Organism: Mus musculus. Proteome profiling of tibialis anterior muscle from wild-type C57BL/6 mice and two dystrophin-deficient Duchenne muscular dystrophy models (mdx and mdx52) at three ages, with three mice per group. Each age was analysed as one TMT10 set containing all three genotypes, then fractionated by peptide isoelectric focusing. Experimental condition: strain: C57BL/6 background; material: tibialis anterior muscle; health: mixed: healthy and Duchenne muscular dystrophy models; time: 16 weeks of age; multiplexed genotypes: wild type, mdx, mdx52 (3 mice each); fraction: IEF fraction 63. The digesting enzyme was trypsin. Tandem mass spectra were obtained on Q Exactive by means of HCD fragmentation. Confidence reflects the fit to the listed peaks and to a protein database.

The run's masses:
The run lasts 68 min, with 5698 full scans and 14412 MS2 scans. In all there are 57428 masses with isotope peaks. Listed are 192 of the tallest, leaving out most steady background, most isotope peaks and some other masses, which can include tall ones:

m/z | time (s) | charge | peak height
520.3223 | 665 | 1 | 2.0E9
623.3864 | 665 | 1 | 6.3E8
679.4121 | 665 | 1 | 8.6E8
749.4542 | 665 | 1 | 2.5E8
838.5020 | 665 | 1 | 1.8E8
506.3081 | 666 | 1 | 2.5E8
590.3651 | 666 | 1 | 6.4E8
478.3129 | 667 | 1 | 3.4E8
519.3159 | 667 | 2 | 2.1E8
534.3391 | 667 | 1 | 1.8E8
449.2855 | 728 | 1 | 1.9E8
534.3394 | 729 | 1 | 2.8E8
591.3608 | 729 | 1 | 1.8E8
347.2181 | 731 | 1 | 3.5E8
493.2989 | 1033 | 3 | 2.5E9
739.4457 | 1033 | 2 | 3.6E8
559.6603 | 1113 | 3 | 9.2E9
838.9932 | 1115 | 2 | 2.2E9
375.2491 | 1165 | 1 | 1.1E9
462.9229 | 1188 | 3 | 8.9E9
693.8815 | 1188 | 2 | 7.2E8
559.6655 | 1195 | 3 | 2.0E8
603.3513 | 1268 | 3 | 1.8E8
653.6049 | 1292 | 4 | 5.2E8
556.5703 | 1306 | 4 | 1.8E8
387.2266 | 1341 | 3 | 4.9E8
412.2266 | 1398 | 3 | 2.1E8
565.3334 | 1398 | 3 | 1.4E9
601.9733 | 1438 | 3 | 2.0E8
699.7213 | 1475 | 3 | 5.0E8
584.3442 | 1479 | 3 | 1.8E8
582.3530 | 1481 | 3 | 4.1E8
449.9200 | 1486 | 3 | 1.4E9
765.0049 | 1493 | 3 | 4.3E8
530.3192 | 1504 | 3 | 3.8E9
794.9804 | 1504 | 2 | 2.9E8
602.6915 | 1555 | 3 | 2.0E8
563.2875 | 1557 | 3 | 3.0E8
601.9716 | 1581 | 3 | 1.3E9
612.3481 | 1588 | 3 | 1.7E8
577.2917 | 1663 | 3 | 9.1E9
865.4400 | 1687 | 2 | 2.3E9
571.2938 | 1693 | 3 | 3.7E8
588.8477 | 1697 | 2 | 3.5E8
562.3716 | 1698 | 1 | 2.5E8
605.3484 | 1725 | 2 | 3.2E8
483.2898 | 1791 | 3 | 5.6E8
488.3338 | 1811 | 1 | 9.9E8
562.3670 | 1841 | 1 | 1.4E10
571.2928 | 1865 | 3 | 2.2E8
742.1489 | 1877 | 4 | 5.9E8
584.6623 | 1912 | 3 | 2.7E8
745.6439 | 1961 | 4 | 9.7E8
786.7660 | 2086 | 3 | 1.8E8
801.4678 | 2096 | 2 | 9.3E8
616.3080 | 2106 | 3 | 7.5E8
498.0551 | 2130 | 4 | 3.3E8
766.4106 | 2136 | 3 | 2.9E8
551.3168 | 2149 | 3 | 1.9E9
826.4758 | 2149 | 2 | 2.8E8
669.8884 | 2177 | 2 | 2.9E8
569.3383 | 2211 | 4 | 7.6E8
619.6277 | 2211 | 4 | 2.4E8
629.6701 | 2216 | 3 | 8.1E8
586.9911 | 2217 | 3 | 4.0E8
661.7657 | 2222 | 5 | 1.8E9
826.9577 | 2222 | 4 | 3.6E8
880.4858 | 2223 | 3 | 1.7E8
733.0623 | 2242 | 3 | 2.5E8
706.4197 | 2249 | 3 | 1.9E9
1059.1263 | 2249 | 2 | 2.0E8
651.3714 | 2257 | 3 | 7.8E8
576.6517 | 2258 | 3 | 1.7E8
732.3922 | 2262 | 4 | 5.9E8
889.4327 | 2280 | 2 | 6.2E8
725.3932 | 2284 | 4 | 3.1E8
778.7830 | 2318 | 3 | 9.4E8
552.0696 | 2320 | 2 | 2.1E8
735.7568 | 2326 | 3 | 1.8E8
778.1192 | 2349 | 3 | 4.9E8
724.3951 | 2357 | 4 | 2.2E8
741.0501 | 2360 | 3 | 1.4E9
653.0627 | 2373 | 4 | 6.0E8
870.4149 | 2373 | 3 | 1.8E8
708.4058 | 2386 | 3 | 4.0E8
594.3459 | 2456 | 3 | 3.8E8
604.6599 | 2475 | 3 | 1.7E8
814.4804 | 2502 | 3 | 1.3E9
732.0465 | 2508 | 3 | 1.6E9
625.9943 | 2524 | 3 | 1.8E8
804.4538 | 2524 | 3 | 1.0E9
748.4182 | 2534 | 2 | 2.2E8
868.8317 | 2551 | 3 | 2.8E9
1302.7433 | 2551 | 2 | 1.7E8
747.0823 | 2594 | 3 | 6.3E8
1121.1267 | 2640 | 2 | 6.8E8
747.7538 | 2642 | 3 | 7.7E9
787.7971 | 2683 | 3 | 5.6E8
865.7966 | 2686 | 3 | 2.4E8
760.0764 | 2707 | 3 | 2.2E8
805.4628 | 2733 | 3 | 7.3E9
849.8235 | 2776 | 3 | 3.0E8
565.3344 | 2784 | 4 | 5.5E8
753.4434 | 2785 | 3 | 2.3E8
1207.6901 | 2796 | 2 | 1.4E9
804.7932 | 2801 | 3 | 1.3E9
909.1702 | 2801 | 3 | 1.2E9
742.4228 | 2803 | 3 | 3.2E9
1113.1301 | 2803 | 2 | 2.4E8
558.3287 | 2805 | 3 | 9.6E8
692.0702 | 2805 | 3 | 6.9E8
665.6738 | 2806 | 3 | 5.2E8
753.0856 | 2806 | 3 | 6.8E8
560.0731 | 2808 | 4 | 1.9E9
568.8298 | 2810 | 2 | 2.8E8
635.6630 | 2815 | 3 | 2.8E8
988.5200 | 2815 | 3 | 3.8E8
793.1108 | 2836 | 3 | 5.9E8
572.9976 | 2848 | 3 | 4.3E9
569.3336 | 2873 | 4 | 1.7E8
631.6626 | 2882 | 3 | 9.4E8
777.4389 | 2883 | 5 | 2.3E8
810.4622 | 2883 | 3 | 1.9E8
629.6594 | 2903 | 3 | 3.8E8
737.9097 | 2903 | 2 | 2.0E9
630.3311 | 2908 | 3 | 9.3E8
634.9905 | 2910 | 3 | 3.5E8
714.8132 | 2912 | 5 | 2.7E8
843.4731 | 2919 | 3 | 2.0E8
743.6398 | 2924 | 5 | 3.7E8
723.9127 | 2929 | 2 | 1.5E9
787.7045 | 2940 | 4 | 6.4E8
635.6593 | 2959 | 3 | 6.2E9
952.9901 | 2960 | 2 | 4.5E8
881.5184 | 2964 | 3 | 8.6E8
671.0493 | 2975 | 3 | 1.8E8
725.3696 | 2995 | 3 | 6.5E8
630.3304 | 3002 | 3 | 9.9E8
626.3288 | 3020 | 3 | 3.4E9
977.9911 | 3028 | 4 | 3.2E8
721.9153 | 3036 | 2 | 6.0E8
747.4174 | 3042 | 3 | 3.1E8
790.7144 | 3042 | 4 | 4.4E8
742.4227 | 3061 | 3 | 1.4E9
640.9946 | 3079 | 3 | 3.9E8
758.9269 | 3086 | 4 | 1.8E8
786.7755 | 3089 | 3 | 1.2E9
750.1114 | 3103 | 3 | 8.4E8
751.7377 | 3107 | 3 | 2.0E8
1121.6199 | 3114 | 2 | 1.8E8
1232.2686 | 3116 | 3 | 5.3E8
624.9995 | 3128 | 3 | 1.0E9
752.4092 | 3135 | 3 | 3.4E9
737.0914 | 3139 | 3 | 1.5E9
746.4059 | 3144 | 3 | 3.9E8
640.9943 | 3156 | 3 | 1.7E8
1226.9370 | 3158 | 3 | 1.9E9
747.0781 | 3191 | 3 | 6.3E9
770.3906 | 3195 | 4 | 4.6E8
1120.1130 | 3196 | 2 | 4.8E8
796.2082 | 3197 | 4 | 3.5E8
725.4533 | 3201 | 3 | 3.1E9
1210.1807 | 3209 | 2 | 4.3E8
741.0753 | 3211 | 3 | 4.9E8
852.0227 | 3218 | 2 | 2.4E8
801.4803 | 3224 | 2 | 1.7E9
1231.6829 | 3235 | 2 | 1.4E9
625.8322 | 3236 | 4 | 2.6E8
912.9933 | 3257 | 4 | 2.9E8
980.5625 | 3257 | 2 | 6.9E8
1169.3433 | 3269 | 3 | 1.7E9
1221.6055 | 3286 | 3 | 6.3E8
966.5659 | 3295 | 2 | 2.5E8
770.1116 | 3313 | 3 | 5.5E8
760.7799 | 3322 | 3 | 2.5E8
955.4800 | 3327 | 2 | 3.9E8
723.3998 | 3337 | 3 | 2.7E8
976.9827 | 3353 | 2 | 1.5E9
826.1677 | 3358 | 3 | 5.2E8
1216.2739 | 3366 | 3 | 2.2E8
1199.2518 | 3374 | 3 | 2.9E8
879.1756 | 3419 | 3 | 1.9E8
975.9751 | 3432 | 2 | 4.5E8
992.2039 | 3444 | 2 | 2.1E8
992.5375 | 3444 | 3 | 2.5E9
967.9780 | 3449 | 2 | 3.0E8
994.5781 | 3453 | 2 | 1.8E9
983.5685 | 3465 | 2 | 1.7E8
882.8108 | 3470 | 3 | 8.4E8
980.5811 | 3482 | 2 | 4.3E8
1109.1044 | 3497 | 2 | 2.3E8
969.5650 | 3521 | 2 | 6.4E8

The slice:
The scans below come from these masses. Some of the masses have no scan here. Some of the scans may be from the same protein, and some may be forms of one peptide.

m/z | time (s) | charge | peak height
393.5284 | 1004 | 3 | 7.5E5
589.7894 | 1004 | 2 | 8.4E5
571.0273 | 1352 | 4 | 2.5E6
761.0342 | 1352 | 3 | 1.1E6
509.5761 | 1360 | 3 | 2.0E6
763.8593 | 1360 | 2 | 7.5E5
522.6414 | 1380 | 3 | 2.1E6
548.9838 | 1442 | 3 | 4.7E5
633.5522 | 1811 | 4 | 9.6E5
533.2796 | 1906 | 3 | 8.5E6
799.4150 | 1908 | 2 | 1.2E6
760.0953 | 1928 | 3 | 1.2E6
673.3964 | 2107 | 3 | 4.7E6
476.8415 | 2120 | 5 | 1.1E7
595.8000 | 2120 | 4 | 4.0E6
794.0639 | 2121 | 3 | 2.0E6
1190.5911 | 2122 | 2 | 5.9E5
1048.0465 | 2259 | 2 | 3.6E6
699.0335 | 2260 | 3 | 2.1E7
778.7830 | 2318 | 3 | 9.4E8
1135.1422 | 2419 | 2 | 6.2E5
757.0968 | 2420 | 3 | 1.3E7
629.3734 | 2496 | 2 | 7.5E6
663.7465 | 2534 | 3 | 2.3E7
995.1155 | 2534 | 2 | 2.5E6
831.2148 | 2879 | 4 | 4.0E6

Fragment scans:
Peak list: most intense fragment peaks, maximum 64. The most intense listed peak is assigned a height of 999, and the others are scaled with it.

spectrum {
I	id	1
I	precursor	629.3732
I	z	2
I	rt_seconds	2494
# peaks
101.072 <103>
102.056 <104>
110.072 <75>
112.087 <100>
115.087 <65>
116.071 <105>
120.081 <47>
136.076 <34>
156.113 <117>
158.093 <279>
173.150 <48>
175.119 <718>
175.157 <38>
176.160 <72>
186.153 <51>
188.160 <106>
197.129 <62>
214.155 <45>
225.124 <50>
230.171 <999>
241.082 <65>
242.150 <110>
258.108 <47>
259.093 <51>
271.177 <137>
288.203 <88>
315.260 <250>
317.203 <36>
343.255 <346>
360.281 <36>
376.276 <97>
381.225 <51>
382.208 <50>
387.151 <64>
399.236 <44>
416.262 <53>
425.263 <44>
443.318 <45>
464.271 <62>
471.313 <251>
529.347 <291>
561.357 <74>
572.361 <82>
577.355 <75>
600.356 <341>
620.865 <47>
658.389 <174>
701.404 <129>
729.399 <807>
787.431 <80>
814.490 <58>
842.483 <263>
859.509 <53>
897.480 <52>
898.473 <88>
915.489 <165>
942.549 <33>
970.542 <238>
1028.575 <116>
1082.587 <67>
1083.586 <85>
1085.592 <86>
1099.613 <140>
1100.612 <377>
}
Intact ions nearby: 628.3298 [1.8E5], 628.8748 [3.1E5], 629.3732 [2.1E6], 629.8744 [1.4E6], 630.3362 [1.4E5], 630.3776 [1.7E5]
Leading candidate: [TMT6plex]-LQEEIQLR (0.99)
Peak annotations: 175.119 y1, 288.203 y2, 416.262 y3, 529.347 y4, 658.389 y5, 787.431 y6, 915.489 y7, 343.255 b1, 471.313 b2, 600.356 b3, 729.399 b4, 842.483 b5, 970.542 b6, 158.093 y1-17, 271.177 y2-17, 399.236 y3-17, 897.480 y7-18, 315.260 a1, 443.318 a2, 572.361 a3, 701.404 a4, 814.490 a5, 942.549 a6, 620.865 p-17^2, 214.155 IQ-28 internal, 241.082 EE-18 internal, 242.150 IQ internal, 258.108 QE internal, 259.093 EE internal, 387.151 QEE internal, 101.072 immonium Q, 102.056 immonium E, 112.087 immonium R-17, 230.171 tag ion

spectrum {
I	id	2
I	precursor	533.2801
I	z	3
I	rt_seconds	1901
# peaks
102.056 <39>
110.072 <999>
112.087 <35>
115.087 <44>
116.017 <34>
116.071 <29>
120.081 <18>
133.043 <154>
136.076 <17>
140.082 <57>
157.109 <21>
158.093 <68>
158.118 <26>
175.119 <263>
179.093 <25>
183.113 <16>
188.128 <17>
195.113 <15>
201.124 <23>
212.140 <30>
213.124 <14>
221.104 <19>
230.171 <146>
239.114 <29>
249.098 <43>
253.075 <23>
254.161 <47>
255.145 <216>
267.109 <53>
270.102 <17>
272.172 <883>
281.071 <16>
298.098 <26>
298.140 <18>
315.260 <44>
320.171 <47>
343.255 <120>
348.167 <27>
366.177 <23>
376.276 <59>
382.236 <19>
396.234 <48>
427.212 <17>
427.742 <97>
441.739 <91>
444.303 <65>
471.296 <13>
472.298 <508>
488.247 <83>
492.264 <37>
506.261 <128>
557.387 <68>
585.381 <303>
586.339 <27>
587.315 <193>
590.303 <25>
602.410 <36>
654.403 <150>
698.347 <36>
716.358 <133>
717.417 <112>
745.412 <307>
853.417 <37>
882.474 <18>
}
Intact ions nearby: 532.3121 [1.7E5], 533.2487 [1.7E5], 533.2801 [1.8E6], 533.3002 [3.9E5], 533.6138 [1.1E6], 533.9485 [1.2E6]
Leading candidate: [TMT6plex]-LEIC[Carbamidomethyl]HEVSEPR (0.99)
Peak annotations: 175.119 y1, 272.172 y2, 488.247 y4, 587.315 y5, 716.358 y6, 853.417 y7, 427.212 y7^2, 343.255 b1, 472.298 b2, 585.381 b3, 745.412 b4, 882.474 b5, 441.739 b5^2, 506.261 b6^2, 157.109 y1-18, 158.093 y1-17, 254.161 y2-18, 255.145 y2-17, 698.347 y6-18, 590.303 b8-18^2, 315.260 a1, 444.303 a2, 557.387 a3, 717.417 a4, 239.114 HE-28 internal, 249.098 HE-18 internal, 267.109 HE internal, 270.102 C[Carbamidomethyl]H-28 internal, 298.098 C[Carbamidomethyl]H internal, 348.167 HEV-18 internal, 366.177 HEV internal, 102.056 immonium E, 110.072 immonium H, 112.087 immonium R-17, 133.043 immonium C(cam), 230.171 tag ion

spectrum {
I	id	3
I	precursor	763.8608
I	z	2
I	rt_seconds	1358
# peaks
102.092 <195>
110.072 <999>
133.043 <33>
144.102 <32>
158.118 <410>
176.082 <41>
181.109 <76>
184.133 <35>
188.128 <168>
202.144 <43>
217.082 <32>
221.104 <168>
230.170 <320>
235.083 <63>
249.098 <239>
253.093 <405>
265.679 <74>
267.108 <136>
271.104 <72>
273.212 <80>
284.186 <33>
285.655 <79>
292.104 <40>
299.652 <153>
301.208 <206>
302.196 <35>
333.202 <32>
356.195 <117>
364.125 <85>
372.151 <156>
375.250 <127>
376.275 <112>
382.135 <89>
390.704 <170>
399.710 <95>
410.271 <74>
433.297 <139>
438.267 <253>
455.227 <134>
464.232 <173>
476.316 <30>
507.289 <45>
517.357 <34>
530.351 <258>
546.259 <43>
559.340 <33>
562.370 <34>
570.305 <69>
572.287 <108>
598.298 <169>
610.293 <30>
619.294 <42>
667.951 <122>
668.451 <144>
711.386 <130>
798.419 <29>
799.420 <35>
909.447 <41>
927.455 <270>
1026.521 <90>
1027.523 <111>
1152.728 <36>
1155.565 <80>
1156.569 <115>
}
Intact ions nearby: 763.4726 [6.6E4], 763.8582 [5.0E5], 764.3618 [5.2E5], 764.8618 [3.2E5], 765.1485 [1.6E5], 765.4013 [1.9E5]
Leading candidate: [TMT6plex]-AHC[Carbamidomethyl]LSEVEHDT (0.99)
Peak annotations: 372.151 y3, 301.208 b1, 438.267 b2, 598.298 b3, 711.386 b4, 798.419 b5, 399.710 b5^2, 927.455 b6, 464.232 b6^2, 1026.521 b7, 1155.565 b8, 217.082 y2-18, 390.704 b5-18^2, 909.447 b6-18, 455.227 b6-18^2, 273.212 a1, 410.271 a2, 570.305 a3, 249.098 EH-18 internal, 253.093 HD internal, 267.108 EH internal, 364.125 EHD-18 internal, 382.135 EHD internal, 110.072 immonium H, 133.043 immonium C(cam), 230.170 tag ion, 1027.523 b7 isotope

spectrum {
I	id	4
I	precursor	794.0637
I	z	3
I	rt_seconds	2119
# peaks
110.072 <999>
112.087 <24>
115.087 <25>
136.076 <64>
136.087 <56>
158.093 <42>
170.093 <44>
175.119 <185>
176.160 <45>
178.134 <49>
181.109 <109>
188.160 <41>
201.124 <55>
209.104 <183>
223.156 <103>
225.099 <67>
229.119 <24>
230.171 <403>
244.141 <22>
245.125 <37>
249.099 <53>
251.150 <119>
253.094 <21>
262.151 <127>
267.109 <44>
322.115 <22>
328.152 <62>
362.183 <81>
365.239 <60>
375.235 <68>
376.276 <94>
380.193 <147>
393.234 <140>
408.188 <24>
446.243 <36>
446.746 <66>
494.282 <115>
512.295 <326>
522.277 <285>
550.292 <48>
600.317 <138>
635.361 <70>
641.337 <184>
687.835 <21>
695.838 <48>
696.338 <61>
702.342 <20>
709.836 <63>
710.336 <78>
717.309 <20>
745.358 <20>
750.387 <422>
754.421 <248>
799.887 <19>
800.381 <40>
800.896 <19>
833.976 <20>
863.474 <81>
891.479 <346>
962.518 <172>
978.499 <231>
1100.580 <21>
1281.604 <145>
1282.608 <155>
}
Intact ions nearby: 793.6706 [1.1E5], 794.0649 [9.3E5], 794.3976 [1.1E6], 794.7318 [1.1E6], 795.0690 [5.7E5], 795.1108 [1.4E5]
Leading candidate: [TMT6plex]-YEIDLDTSDHAHLEHISR (0.99)
Peak annotations: 175.119 y1, 262.151 y2, 375.235 y3, 512.295 y4, 641.337 y5, 754.421 y6, 891.479 y7, 446.243 y7^2, 962.518 y8, 550.292 y9^2, 393.234 b1, 522.277 b2, 635.361 b3, 750.387 b4, 863.474 b5, 978.499 b6, 1281.604 b9, 709.836 b10^2, 745.358 b11^2, 158.093 y1-17, 244.141 y2-18, 245.125 y2-17, 365.239 a1, 494.282 a2, 181.109 HA-28 internal, 201.124 IS internal, 209.104 HA internal, 223.156 HL-28 internal, 225.099 DH-28 internal, 229.119 ID internal, 249.099 EH-18 internal, 251.150 HL internal, 253.094 DH internal, 267.109 EH internal, 362.183 HLE-18 internal, 380.193 HLE internal, 110.072 immonium H, 112.087 immonium R-17, 136.076 immonium Y, 230.171 tag ion, 710.336 b10^2 isotope, 1282.608 b9 isotope

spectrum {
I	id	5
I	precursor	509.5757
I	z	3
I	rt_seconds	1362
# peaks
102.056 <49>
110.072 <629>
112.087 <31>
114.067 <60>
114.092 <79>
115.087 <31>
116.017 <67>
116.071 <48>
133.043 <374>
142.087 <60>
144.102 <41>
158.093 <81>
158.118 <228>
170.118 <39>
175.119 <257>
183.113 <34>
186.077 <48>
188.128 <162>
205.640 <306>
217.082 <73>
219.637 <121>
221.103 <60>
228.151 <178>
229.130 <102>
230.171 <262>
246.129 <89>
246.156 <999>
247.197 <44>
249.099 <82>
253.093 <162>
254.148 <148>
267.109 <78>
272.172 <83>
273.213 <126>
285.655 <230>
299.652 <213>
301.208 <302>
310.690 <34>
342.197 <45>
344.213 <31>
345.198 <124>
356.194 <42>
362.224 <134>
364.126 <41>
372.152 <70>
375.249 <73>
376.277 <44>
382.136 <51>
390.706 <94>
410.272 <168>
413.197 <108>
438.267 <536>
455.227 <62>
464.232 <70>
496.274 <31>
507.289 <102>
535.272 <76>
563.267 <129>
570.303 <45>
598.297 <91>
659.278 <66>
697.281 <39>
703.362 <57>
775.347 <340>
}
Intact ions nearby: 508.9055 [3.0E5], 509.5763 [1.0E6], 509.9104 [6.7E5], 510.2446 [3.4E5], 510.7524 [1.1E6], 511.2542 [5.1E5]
Same neutral mass as scan 3, at another charge and at about the same time. Shared peaks include that scan's b1, b2, b3, b6^2 and y3.
Leading candidate: [TMT6plex]-AHC[Carbamidomethyl]LSEVEHDT (0.98)
Peak annotations: 372.152 y3, 301.208 b1, 438.267 b2, 219.637 b2^2, 598.297 b3, 299.652 b3^2, 356.194 b4^2, 464.232 b6^2, 102.056 y1-18, 217.082 y2-18, 390.706 b5-18^2, 455.227 b6-18^2, 273.213 a1, 410.272 a2, 570.303 a3, 364.126 EHD-18 internal, 382.136 EHD internal, 110.072 immonium H, 133.043 immonium C(cam), 230.171 tag ion

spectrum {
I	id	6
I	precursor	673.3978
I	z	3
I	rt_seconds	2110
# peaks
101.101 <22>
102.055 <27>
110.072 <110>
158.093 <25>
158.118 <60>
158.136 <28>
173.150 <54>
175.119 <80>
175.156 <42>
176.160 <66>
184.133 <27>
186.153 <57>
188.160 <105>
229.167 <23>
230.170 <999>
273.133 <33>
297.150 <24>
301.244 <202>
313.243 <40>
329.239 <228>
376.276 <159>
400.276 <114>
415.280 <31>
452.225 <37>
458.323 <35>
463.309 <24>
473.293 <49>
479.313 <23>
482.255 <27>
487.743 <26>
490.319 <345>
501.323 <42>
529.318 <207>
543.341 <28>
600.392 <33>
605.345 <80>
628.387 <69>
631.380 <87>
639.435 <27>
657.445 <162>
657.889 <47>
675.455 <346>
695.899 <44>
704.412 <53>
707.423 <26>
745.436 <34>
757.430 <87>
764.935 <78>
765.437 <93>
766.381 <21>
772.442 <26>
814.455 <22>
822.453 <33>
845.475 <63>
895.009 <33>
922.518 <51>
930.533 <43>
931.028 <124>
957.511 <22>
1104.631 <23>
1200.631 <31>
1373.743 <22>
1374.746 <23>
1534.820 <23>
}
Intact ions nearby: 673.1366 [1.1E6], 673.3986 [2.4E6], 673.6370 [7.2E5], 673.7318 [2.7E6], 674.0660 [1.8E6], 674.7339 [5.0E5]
Leading candidate: [TMT6plex]-VAEVEGE[Methyl]K[TMT6plex]VDNK[TMT6plex] (0.90)
Peak annotations: 376.276 y1, 490.319 y2, 605.345 y3, 704.412 y4, 631.380 y7^2, 695.899 y8^2, 745.436 y9^2, 845.475 y11^2, 329.239 b1, 400.276 b2, 529.318 b3, 628.387 b4, 757.430 b5, 814.455 b6, 957.511 b7, 657.889 b8^2, 707.423 b9^2, 764.935 b10^2, 473.293 y2-17, 301.244 a1, 501.323 a3, 600.392 a4, 102.055 immonium E, 230.170 tag ion, 765.437 b10^2 isotope

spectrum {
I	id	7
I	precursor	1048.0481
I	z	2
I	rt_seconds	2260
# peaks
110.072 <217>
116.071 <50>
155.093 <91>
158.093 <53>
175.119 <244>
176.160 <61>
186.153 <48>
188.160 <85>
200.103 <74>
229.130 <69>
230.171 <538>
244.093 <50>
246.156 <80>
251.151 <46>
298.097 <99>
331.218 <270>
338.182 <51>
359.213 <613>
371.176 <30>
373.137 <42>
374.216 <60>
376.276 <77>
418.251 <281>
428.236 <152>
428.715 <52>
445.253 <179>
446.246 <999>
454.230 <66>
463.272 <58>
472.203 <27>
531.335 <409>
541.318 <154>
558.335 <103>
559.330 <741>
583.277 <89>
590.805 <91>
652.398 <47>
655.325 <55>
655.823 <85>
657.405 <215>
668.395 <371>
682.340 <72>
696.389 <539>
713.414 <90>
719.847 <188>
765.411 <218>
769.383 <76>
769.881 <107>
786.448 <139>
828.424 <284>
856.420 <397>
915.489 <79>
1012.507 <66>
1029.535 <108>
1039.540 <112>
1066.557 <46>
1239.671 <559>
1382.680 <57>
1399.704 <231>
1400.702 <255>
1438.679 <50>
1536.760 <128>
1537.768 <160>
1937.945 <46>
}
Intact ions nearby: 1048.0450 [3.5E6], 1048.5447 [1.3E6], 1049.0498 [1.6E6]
Leading candidate: [TMT6plex]-ESLHC[Carbamidomethyl]PLNEEVIAQAR (0.99)
Peak annotations: 175.119 y1, 246.156 y2, 374.216 y3, 445.253 y4, 558.335 y5, 657.405 y6, 786.448 y7, 915.489 y8, 1029.535 y9, 1239.671 y11, 1399.704 y12, 1536.760 y13, 359.213 b1, 446.246 b2, 559.330 b3, 696.389 b4, 856.420 b5, 1066.557 b7, 590.805 b8^2, 655.325 b9^2, 1438.679 b10, 719.847 b10^2, 1537.768 b11, 769.383 b11^2, 158.093 y1-17, 229.130 y2-17, 1012.507 y9-17, 1382.680 y12-17, 428.236 b2-18, 541.318 b3-18, 331.218 a1, 418.251 a2, 531.335 a3, 668.395 a4, 828.424 a5, 1039.540 p-17^2, 200.103 AQ internal, 244.093 NE internal, 251.151 LH internal, 298.097 HC[Carbamidomethyl] internal, 338.182 SLH internal, 371.176 C[Carbamidomethyl]PL internal, 373.137 NEE internal, 454.230 PLNE internal, 472.203 NEEV internal, 583.277 PLNEE internal, 682.340 PLNEEV internal, 110.072 immonium H, 230.171 tag ion, 655.823 b9^2 isotope, 769.881 b11^2 isotope, 1400.702 y12 isotope

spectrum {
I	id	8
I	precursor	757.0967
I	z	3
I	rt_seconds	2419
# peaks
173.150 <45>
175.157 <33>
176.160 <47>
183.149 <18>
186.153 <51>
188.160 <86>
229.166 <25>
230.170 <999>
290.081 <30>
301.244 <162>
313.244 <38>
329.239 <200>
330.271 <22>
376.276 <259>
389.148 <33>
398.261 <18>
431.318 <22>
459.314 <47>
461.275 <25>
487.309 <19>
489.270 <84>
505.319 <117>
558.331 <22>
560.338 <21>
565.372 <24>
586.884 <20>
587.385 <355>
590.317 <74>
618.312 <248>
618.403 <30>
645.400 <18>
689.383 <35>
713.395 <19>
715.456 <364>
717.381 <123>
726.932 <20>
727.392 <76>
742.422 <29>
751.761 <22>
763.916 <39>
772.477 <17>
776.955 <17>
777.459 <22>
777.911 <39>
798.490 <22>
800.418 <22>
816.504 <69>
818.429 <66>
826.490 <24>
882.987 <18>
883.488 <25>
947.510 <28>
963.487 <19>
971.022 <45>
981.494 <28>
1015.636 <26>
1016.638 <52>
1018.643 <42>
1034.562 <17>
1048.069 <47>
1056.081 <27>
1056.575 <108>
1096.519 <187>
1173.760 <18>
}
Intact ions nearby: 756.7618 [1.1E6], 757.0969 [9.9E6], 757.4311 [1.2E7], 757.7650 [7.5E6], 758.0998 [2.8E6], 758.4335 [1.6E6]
Leading candidate: [TMT6plex]-VC[Carbamidomethyl]EVTYDK[TMT6plex]TPLEK[TMT6plex] (0.99)
Peak annotations: 376.276 y1, 505.319 y2, 618.403 y3, 715.456 y4, 816.504 y5, 1173.760 y6, 587.385 y6^2, 776.955 y9^2, 826.490 y10^2, 971.022 y12^2, 329.239 b1, 489.270 b2, 618.312 b3, 717.381 b4, 818.429 b5, 981.494 b6, 1096.519 b7, 727.392 b8^2, 777.911 b9^2, 882.987 b11^2, 947.510 b12^2, 487.309 y2-18, 798.490 y5-18, 800.418 b5-18, 963.487 b6-18, 301.244 a1, 461.275 a2, 590.317 a3, 689.383 a4, 290.081 C[Carbamidomethyl]E internal, 389.148 C[Carbamidomethyl]EV internal, 431.318 K[TMT6plex]T-28 internal, 459.314 K[TMT6plex]T internal, 230.170 tag ion, 777.459 y9^2 isotope, 883.488 b11^2 isotope

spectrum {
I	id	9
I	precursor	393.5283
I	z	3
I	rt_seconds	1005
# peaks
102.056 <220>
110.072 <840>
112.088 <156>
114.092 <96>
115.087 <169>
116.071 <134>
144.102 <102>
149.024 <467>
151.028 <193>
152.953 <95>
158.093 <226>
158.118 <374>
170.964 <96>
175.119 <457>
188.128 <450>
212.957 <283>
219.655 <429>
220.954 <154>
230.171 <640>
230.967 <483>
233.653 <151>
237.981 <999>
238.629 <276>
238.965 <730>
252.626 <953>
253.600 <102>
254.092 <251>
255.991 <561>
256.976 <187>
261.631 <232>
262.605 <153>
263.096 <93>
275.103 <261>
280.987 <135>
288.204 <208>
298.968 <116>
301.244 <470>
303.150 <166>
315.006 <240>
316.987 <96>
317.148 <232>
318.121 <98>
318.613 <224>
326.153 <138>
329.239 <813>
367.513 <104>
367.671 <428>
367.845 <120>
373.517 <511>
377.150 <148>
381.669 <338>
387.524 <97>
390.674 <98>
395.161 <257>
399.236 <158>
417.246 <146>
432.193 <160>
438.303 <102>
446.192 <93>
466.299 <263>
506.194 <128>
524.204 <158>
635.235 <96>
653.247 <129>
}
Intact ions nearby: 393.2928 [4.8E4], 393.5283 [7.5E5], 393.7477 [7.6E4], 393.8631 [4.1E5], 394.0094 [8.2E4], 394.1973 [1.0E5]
Leading candidate: [TMT6plex]-VHEEEIR plus a calcium ion in place of two protons (+37.947 Da), site not determined (0.90)
Peak annotations: 175.119 y1, 288.204 y2, 417.246 y3, 329.239 b1, 466.299 b2, 233.653 b2^2, 317.148 b3^2, 381.669 b4^2, 446.192 b5^2, 158.093 y1-17, 399.236 y3-18, 301.244 a1, 438.303 a2, 387.524 p-18^3, 102.056 immonium E, 110.072 immonium H, 112.088 immonium R-17, 230.171 tag ion

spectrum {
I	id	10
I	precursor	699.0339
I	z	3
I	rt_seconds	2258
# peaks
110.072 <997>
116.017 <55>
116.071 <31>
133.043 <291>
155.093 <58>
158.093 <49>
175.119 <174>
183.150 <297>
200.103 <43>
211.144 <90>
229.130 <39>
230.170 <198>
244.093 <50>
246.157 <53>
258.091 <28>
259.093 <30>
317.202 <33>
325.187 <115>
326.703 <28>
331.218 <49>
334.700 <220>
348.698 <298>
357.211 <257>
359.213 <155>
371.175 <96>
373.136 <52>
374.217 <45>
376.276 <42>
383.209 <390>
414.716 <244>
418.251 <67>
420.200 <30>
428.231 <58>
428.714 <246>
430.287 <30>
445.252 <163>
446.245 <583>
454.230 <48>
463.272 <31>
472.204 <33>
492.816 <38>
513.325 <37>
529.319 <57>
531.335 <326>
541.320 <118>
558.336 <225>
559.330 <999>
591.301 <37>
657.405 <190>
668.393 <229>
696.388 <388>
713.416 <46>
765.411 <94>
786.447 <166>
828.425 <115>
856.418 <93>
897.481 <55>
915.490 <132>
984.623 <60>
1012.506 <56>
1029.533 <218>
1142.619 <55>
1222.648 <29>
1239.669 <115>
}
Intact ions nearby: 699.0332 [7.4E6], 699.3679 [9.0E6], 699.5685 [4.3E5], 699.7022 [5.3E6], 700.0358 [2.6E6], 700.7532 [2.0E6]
The same neutral mass as scan 7, in a different charge state and at about the same time. The peaks in common include that scan's y3, y4, y5, y6, y7, y8, y9 and y11.
Leading candidate: [TMT6plex]-ESLHC[Carbamidomethyl]PLNEEVIAQAR (0.99)
Peak annotations: 175.119 y1, 246.157 y2, 374.217 y3, 445.252 y4, 558.336 y5, 657.405 y6, 786.447 y7, 915.490 y8, 1029.533 y9, 1142.619 y10, 1239.669 y11, 359.213 b1, 446.245 b2, 559.330 b3, 696.388 b4, 348.698 b4^2, 856.418 b5, 428.714 b5^2, 158.093 y1-17, 229.130 y2-17, 897.481 y8-18, 1012.506 y9-17, 1222.648 y11-17, 428.231 b2-18, 541.320 b3-18, 331.218 a1, 418.251 a2, 531.335 a3, 668.393 a4, 828.425 a5, 183.150 PL-28 internal, 200.103 AQ internal, 211.144 PL internal, 244.093 NE internal, 258.091 C[Carbamidomethyl]P internal, 259.093 EE internal, 325.187 PLN internal, 371.175 C[Carbamidomethyl]PL internal, 373.136 NEE internal, 454.230 PLNE internal, 472.204 NEEV internal, 110.072 immonium H, 133.043 immonium C(cam), 230.170 tag ion

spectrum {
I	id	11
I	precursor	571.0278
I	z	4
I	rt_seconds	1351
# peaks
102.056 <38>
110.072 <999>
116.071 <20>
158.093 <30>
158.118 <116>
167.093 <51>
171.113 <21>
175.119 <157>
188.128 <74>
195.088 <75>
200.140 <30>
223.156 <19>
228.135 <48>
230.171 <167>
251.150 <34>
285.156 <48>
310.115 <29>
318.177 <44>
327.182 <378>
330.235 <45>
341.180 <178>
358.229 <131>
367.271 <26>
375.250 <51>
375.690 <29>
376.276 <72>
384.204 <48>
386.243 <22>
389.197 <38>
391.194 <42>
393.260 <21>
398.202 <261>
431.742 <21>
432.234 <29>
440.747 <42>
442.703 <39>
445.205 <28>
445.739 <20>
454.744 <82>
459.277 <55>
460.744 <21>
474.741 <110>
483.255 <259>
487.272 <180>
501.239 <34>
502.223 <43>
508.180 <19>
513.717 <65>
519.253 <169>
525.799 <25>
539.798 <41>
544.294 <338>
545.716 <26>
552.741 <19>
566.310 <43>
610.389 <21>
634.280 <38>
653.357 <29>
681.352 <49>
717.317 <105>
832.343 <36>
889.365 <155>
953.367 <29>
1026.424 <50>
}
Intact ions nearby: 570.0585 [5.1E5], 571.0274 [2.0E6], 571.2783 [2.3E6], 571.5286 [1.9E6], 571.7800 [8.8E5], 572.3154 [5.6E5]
Leading candidate: [TMT6plex]-QEGHNLGLLHGDM[Oxidation]DQSER (0.99)
Peak annotations: 175.119 y1, 391.194 y3, 519.253 y4, 634.280 y5, 953.367 y8, 545.716 y9^2, 358.229 b1, 487.272 b2, 544.294 b3, 681.352 b4, 341.180 b4^2, 398.202 b5^2, 454.744 b6^2, 483.255 b7^2, 539.798 b8^2, 158.093 y1-17, 501.239 y4-18, 502.223 y4-17, 717.317 y6-64, 832.343 y7-64, 889.365 y8-64, 1026.424 y9-64, 513.717 y9-64^2, 389.197 b5-18^2, 445.739 b6-18^2, 474.741 b7-17^2, 330.235 a1, 459.277 a2, 653.357 a4, 167.093 GH-28 internal, 171.113 LG internal, 195.088 GH internal, 200.140 NL-28 internal, 223.156 LH-28 internal, 228.135 NL internal, 251.150 LH internal, 285.156 NLG internal, 310.115 HGD internal, 102.056 immonium E, 110.072 immonium H, 230.171 tag ion

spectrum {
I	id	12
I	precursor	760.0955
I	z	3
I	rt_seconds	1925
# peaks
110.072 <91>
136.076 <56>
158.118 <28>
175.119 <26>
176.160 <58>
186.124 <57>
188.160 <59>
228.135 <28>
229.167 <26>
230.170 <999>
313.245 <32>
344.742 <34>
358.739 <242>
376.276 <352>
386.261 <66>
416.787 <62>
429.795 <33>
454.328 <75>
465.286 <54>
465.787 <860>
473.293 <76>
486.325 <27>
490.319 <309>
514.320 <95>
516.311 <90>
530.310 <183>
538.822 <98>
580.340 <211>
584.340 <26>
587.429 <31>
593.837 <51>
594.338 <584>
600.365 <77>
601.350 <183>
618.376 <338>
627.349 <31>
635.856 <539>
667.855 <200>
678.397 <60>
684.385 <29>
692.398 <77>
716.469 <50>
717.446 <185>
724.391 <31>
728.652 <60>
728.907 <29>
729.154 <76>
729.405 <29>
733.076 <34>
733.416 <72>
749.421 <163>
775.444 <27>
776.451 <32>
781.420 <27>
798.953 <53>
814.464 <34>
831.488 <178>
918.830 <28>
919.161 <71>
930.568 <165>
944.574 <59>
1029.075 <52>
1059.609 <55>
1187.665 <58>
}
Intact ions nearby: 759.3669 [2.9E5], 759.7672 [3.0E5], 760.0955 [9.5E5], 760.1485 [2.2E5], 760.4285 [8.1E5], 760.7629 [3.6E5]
Leading candidate: [TMT6plex]-K[TMT6plex]EVDEQM[Oxidation]LNVQNK[TMT6plex] (0.99)
Peak annotations: 376.276 y1, 490.319 y2, 618.376 y3, 717.446 y4, 831.488 y5, 944.574 y6, 587.429 b1, 716.469 b2, 358.739 b2^2, 930.568 b4, 465.787 b4^2, 1059.609 b5, 530.310 b5^2, 1187.665 b6, 594.338 b6^2, 667.855 b7^2, 724.391 b8^2, 781.420 b9^2, 473.293 y2-17, 600.365 y3-18, 601.350 y3-17, 814.464 y5-17, 228.135 LN internal, 230.170 tag ion

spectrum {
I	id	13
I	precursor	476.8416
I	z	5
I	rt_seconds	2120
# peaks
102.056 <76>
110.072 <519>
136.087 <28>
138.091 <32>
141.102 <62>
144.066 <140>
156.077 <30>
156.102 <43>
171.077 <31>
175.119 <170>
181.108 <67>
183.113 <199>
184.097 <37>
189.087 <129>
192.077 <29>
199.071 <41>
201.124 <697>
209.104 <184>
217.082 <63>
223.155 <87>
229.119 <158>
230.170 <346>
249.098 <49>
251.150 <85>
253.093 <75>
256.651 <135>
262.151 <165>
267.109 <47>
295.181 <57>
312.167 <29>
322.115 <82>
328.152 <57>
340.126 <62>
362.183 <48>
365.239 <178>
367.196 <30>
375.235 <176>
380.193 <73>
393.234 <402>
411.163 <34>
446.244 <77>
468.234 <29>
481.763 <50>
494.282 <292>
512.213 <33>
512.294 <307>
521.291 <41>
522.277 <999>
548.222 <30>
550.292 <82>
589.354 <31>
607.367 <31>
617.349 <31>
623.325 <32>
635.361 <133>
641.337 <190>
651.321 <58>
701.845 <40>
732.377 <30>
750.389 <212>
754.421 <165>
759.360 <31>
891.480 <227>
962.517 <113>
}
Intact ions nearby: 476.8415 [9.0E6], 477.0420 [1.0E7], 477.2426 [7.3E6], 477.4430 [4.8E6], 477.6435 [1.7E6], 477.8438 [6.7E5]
Same neutral mass as scan 4, at another charge and at about the same time. Shared peaks include that scan's y3, y4, y5, y6, y7, y7^2, y8 and y9^2.
Leading candidate: [TMT6plex]-YEIDLDTSDHAHLEHISR (0.99)
Peak annotations: 175.119 y1, 262.151 y2, 375.235 y3, 512.294 y4, 256.651 y4^2, 641.337 y5, 754.421 y6, 891.480 y7, 446.244 y7^2, 962.517 y8, 481.763 y8^2, 550.292 y9^2, 367.196 y9^3, 651.321 y11^2, 701.845 y12^2, 468.234 y12^3, 759.360 y13^2, 393.234 b1, 522.277 b2, 635.361 b3, 750.389 b4, 623.325 y5-18, 312.167 y5-18^2, 617.349 b3-18, 732.377 b4-18, 365.239 a1, 494.282 a2, 607.367 a3, 171.077 TS-18 internal, 181.108 HA-28 internal, 183.113 IS-18 internal, 189.087 TS internal, 199.071 DT-18 internal, 201.124 IS internal, 209.104 HA internal, 217.082 DT internal, 223.155 HL-28 internal, 229.119 ID internal, 249.098 EH-18 internal, 251.150 HL internal, 253.093 DH internal, 267.109 EH internal, 322.115 SDH-18 internal, 340.126 SDH internal, 362.183 HLE-18 internal, 380.193 HLE internal, 411.163 SDHA internal, 102.056 immonium E, 110.072 immonium H, 230.170 tag ion

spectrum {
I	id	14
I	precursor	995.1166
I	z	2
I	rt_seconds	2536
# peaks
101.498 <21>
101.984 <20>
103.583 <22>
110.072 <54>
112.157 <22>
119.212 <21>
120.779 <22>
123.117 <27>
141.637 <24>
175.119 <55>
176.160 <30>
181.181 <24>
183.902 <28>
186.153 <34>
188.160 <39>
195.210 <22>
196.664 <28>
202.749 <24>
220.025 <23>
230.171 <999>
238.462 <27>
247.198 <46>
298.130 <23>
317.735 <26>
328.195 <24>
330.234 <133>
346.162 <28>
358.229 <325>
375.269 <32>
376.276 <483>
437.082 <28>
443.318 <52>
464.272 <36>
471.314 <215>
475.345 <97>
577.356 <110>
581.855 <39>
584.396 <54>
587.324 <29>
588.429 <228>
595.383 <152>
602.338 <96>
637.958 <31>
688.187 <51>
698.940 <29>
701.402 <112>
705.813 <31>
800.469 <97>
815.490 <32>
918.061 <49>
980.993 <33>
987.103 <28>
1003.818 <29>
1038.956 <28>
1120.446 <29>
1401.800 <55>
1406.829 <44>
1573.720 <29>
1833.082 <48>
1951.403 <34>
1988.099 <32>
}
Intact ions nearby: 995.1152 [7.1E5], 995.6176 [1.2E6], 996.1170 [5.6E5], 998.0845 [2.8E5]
Leading candidate: [TMT6plex]-QIITDK[TMT6plex]EDLVK[TMT6plex] (0.99)
Peak annotations: 376.276 y1, 475.345 y2, 588.429 y3, 595.383 y6^2, 358.229 b1, 471.314 b2, 584.396 b3, 800.469 b5, 1401.800 b8, 701.402 b8^2, 330.234 a1, 443.318 a2, 602.338 DK[TMT6plex]E internal, 230.171 tag ion

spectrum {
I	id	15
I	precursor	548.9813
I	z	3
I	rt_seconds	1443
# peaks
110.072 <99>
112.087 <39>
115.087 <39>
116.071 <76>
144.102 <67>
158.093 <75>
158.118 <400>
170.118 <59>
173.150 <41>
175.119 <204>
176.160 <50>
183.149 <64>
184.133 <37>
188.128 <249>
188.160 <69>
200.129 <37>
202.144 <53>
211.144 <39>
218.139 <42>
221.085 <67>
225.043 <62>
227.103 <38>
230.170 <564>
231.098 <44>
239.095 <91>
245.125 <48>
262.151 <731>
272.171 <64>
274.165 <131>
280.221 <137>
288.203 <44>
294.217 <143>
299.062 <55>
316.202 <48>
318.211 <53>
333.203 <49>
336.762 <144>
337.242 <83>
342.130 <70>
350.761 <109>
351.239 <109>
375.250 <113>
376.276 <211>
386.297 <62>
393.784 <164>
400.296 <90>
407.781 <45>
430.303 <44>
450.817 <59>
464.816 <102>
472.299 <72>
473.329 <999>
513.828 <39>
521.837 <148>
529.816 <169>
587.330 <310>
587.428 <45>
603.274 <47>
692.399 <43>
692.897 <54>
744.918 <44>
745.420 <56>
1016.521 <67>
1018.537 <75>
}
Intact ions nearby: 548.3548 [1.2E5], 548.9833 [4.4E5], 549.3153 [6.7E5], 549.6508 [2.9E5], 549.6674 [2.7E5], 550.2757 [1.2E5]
Leading candidate: unassigned

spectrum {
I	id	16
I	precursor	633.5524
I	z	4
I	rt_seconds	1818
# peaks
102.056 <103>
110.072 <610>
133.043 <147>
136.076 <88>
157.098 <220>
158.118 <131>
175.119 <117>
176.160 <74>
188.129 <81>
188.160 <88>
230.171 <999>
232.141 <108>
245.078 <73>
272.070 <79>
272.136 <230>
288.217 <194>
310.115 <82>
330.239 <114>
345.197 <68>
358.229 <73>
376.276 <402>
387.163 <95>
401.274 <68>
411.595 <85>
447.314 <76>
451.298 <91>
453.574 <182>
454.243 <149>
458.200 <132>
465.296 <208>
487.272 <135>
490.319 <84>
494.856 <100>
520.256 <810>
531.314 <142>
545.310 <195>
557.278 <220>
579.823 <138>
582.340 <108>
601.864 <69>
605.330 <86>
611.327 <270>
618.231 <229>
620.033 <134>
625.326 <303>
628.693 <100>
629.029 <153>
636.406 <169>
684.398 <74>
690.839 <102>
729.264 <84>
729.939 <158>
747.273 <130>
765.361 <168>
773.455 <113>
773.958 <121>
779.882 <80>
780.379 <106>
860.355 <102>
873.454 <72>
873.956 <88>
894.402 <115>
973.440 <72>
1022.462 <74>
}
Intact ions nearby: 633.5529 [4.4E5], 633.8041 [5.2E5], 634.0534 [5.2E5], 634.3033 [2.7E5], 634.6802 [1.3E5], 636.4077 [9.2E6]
Leading candidate: [TMT6plex]-VNK[TMT6plex]EC[Carbamidomethyl]C[Carbamidomethyl]HGDLLEC[Carbamidomethyl]ADD[Dehydrated]R (0.85)
Peak annotations: 175.119 y1, 272.136 y2, 387.163 y3, 458.200 y4, 618.231 y5, 747.273 y6, 860.355 y7, 973.440 y8, 465.296 b4^2, 545.310 b5^2, 625.326 b6^2, 779.882 b9^2, 520.256 b9^3, 729.264 y6-18, 310.115 HGD internal, 102.056 immonium E, 110.072 immonium H, 133.043 immonium C(cam), 230.171 tag ion, 780.379 b9^2 isotope

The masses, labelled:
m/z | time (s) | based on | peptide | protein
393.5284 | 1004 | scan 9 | [TMT6plex]-VHEEEIR + a calcium ion in place of two protons (+37.947 Da) (site open) | Des
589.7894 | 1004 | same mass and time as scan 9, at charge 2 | [TMT6plex]-VHEEEIR with a calcium ion in place of two protons (+37.947 Da) (unlocalised) | Des
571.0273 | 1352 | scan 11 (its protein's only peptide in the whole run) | [TMT6plex]-QEGHNLGLLHGDM[Oxidation]DQSER | Ddx42 (rests on one peptide)
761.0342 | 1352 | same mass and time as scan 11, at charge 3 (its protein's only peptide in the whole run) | [TMT6plex]-QEGHNLGLLHGDM[Oxidation]DQSER | Ddx42 (rests on one peptide)
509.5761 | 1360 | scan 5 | [TMT6plex]-AHC[Carbamidomethyl]LSEVEHDT | Alb
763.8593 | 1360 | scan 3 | [TMT6plex]-AHC[Carbamidomethyl]LSEVEHDT | Alb
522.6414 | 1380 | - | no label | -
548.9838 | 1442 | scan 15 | no label | -
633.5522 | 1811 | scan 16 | [TMT6plex]-VNK[TMT6plex]EC[Carbamidomethyl]C[Carbamidomethyl]HGDLLEC[Carbamidomethyl]ADD[Dehydrated]R | Alb
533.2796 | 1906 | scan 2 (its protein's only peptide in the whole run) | [TMT6plex]-LEIC[Carbamidomethyl]HEVSEPR | Ston2 (rests on one peptide)
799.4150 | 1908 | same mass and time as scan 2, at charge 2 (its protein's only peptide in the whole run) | [TMT6plex]-LEIC[Carbamidomethyl]HEVSEPR | Ston2 (rests on one peptide)
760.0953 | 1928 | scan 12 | [TMT6plex]-K[TMT6plex]EVDEQM[Oxidation]LNVQNK[TMT6plex] | Tubb4b (or a close relative)
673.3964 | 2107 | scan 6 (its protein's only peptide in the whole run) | [TMT6plex]-VAEVEGE[Methyl]K[TMT6plex]VDNK[TMT6plex] | Letm1 (rests on one peptide)
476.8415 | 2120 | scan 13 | [TMT6plex]-YEIDLDTSDHAHLEHISR | Pfkm
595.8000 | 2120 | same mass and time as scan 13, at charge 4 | [TMT6plex]-YEIDLDTSDHAHLEHISR | Pfkm
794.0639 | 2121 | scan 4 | [TMT6plex]-YEIDLDTSDHAHLEHISR | Pfkm
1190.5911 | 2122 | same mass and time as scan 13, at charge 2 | [TMT6plex]-YEIDLDTSDHAHLEHISR | Pfkm
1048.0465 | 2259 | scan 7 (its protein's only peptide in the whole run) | [TMT6plex]-ESLHC[Carbamidomethyl]PLNEEVIAQAR | Ubr1 (rests on one peptide)
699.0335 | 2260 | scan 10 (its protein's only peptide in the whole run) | [TMT6plex]-ESLHC[Carbamidomethyl]PLNEEVIAQAR | Ubr1 (rests on one peptide)
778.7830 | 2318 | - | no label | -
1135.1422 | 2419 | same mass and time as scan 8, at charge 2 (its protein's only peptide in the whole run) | [TMT6plex]-VC[Carbamidomethyl]EVTYDK[TMT6plex]TPLEK[TMT6plex] | Ptp4a3 (rests on one peptide)
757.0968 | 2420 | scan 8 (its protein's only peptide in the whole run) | [TMT6plex]-VC[Carbamidomethyl]EVTYDK[TMT6plex]TPLEK[TMT6plex] | Ptp4a3 (rests on one peptide)
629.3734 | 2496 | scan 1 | [TMT6plex]-LQEEIQLR | Des
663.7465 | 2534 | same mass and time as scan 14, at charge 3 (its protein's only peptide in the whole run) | [TMT6plex]-QIITDK[TMT6plex]EDLVK[TMT6plex] | Vps37a (rests on one peptide)
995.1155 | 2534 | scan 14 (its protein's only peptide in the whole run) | [TMT6plex]-QIITDK[TMT6plex]EDLVK[TMT6plex] | Vps37a (rests on one peptide)
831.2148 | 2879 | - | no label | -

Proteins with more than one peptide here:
- Scans 1 and 9: 2 peptides of Desmin (Des, P31001). These scans cover residues 193-200 and 241-247 of its 469 residues.
- Scans 3, 5 and 16: 2 peptides of Albumin (Alb, P07724). These scans cover residues 265-281 and 311-321 of its 608 residues.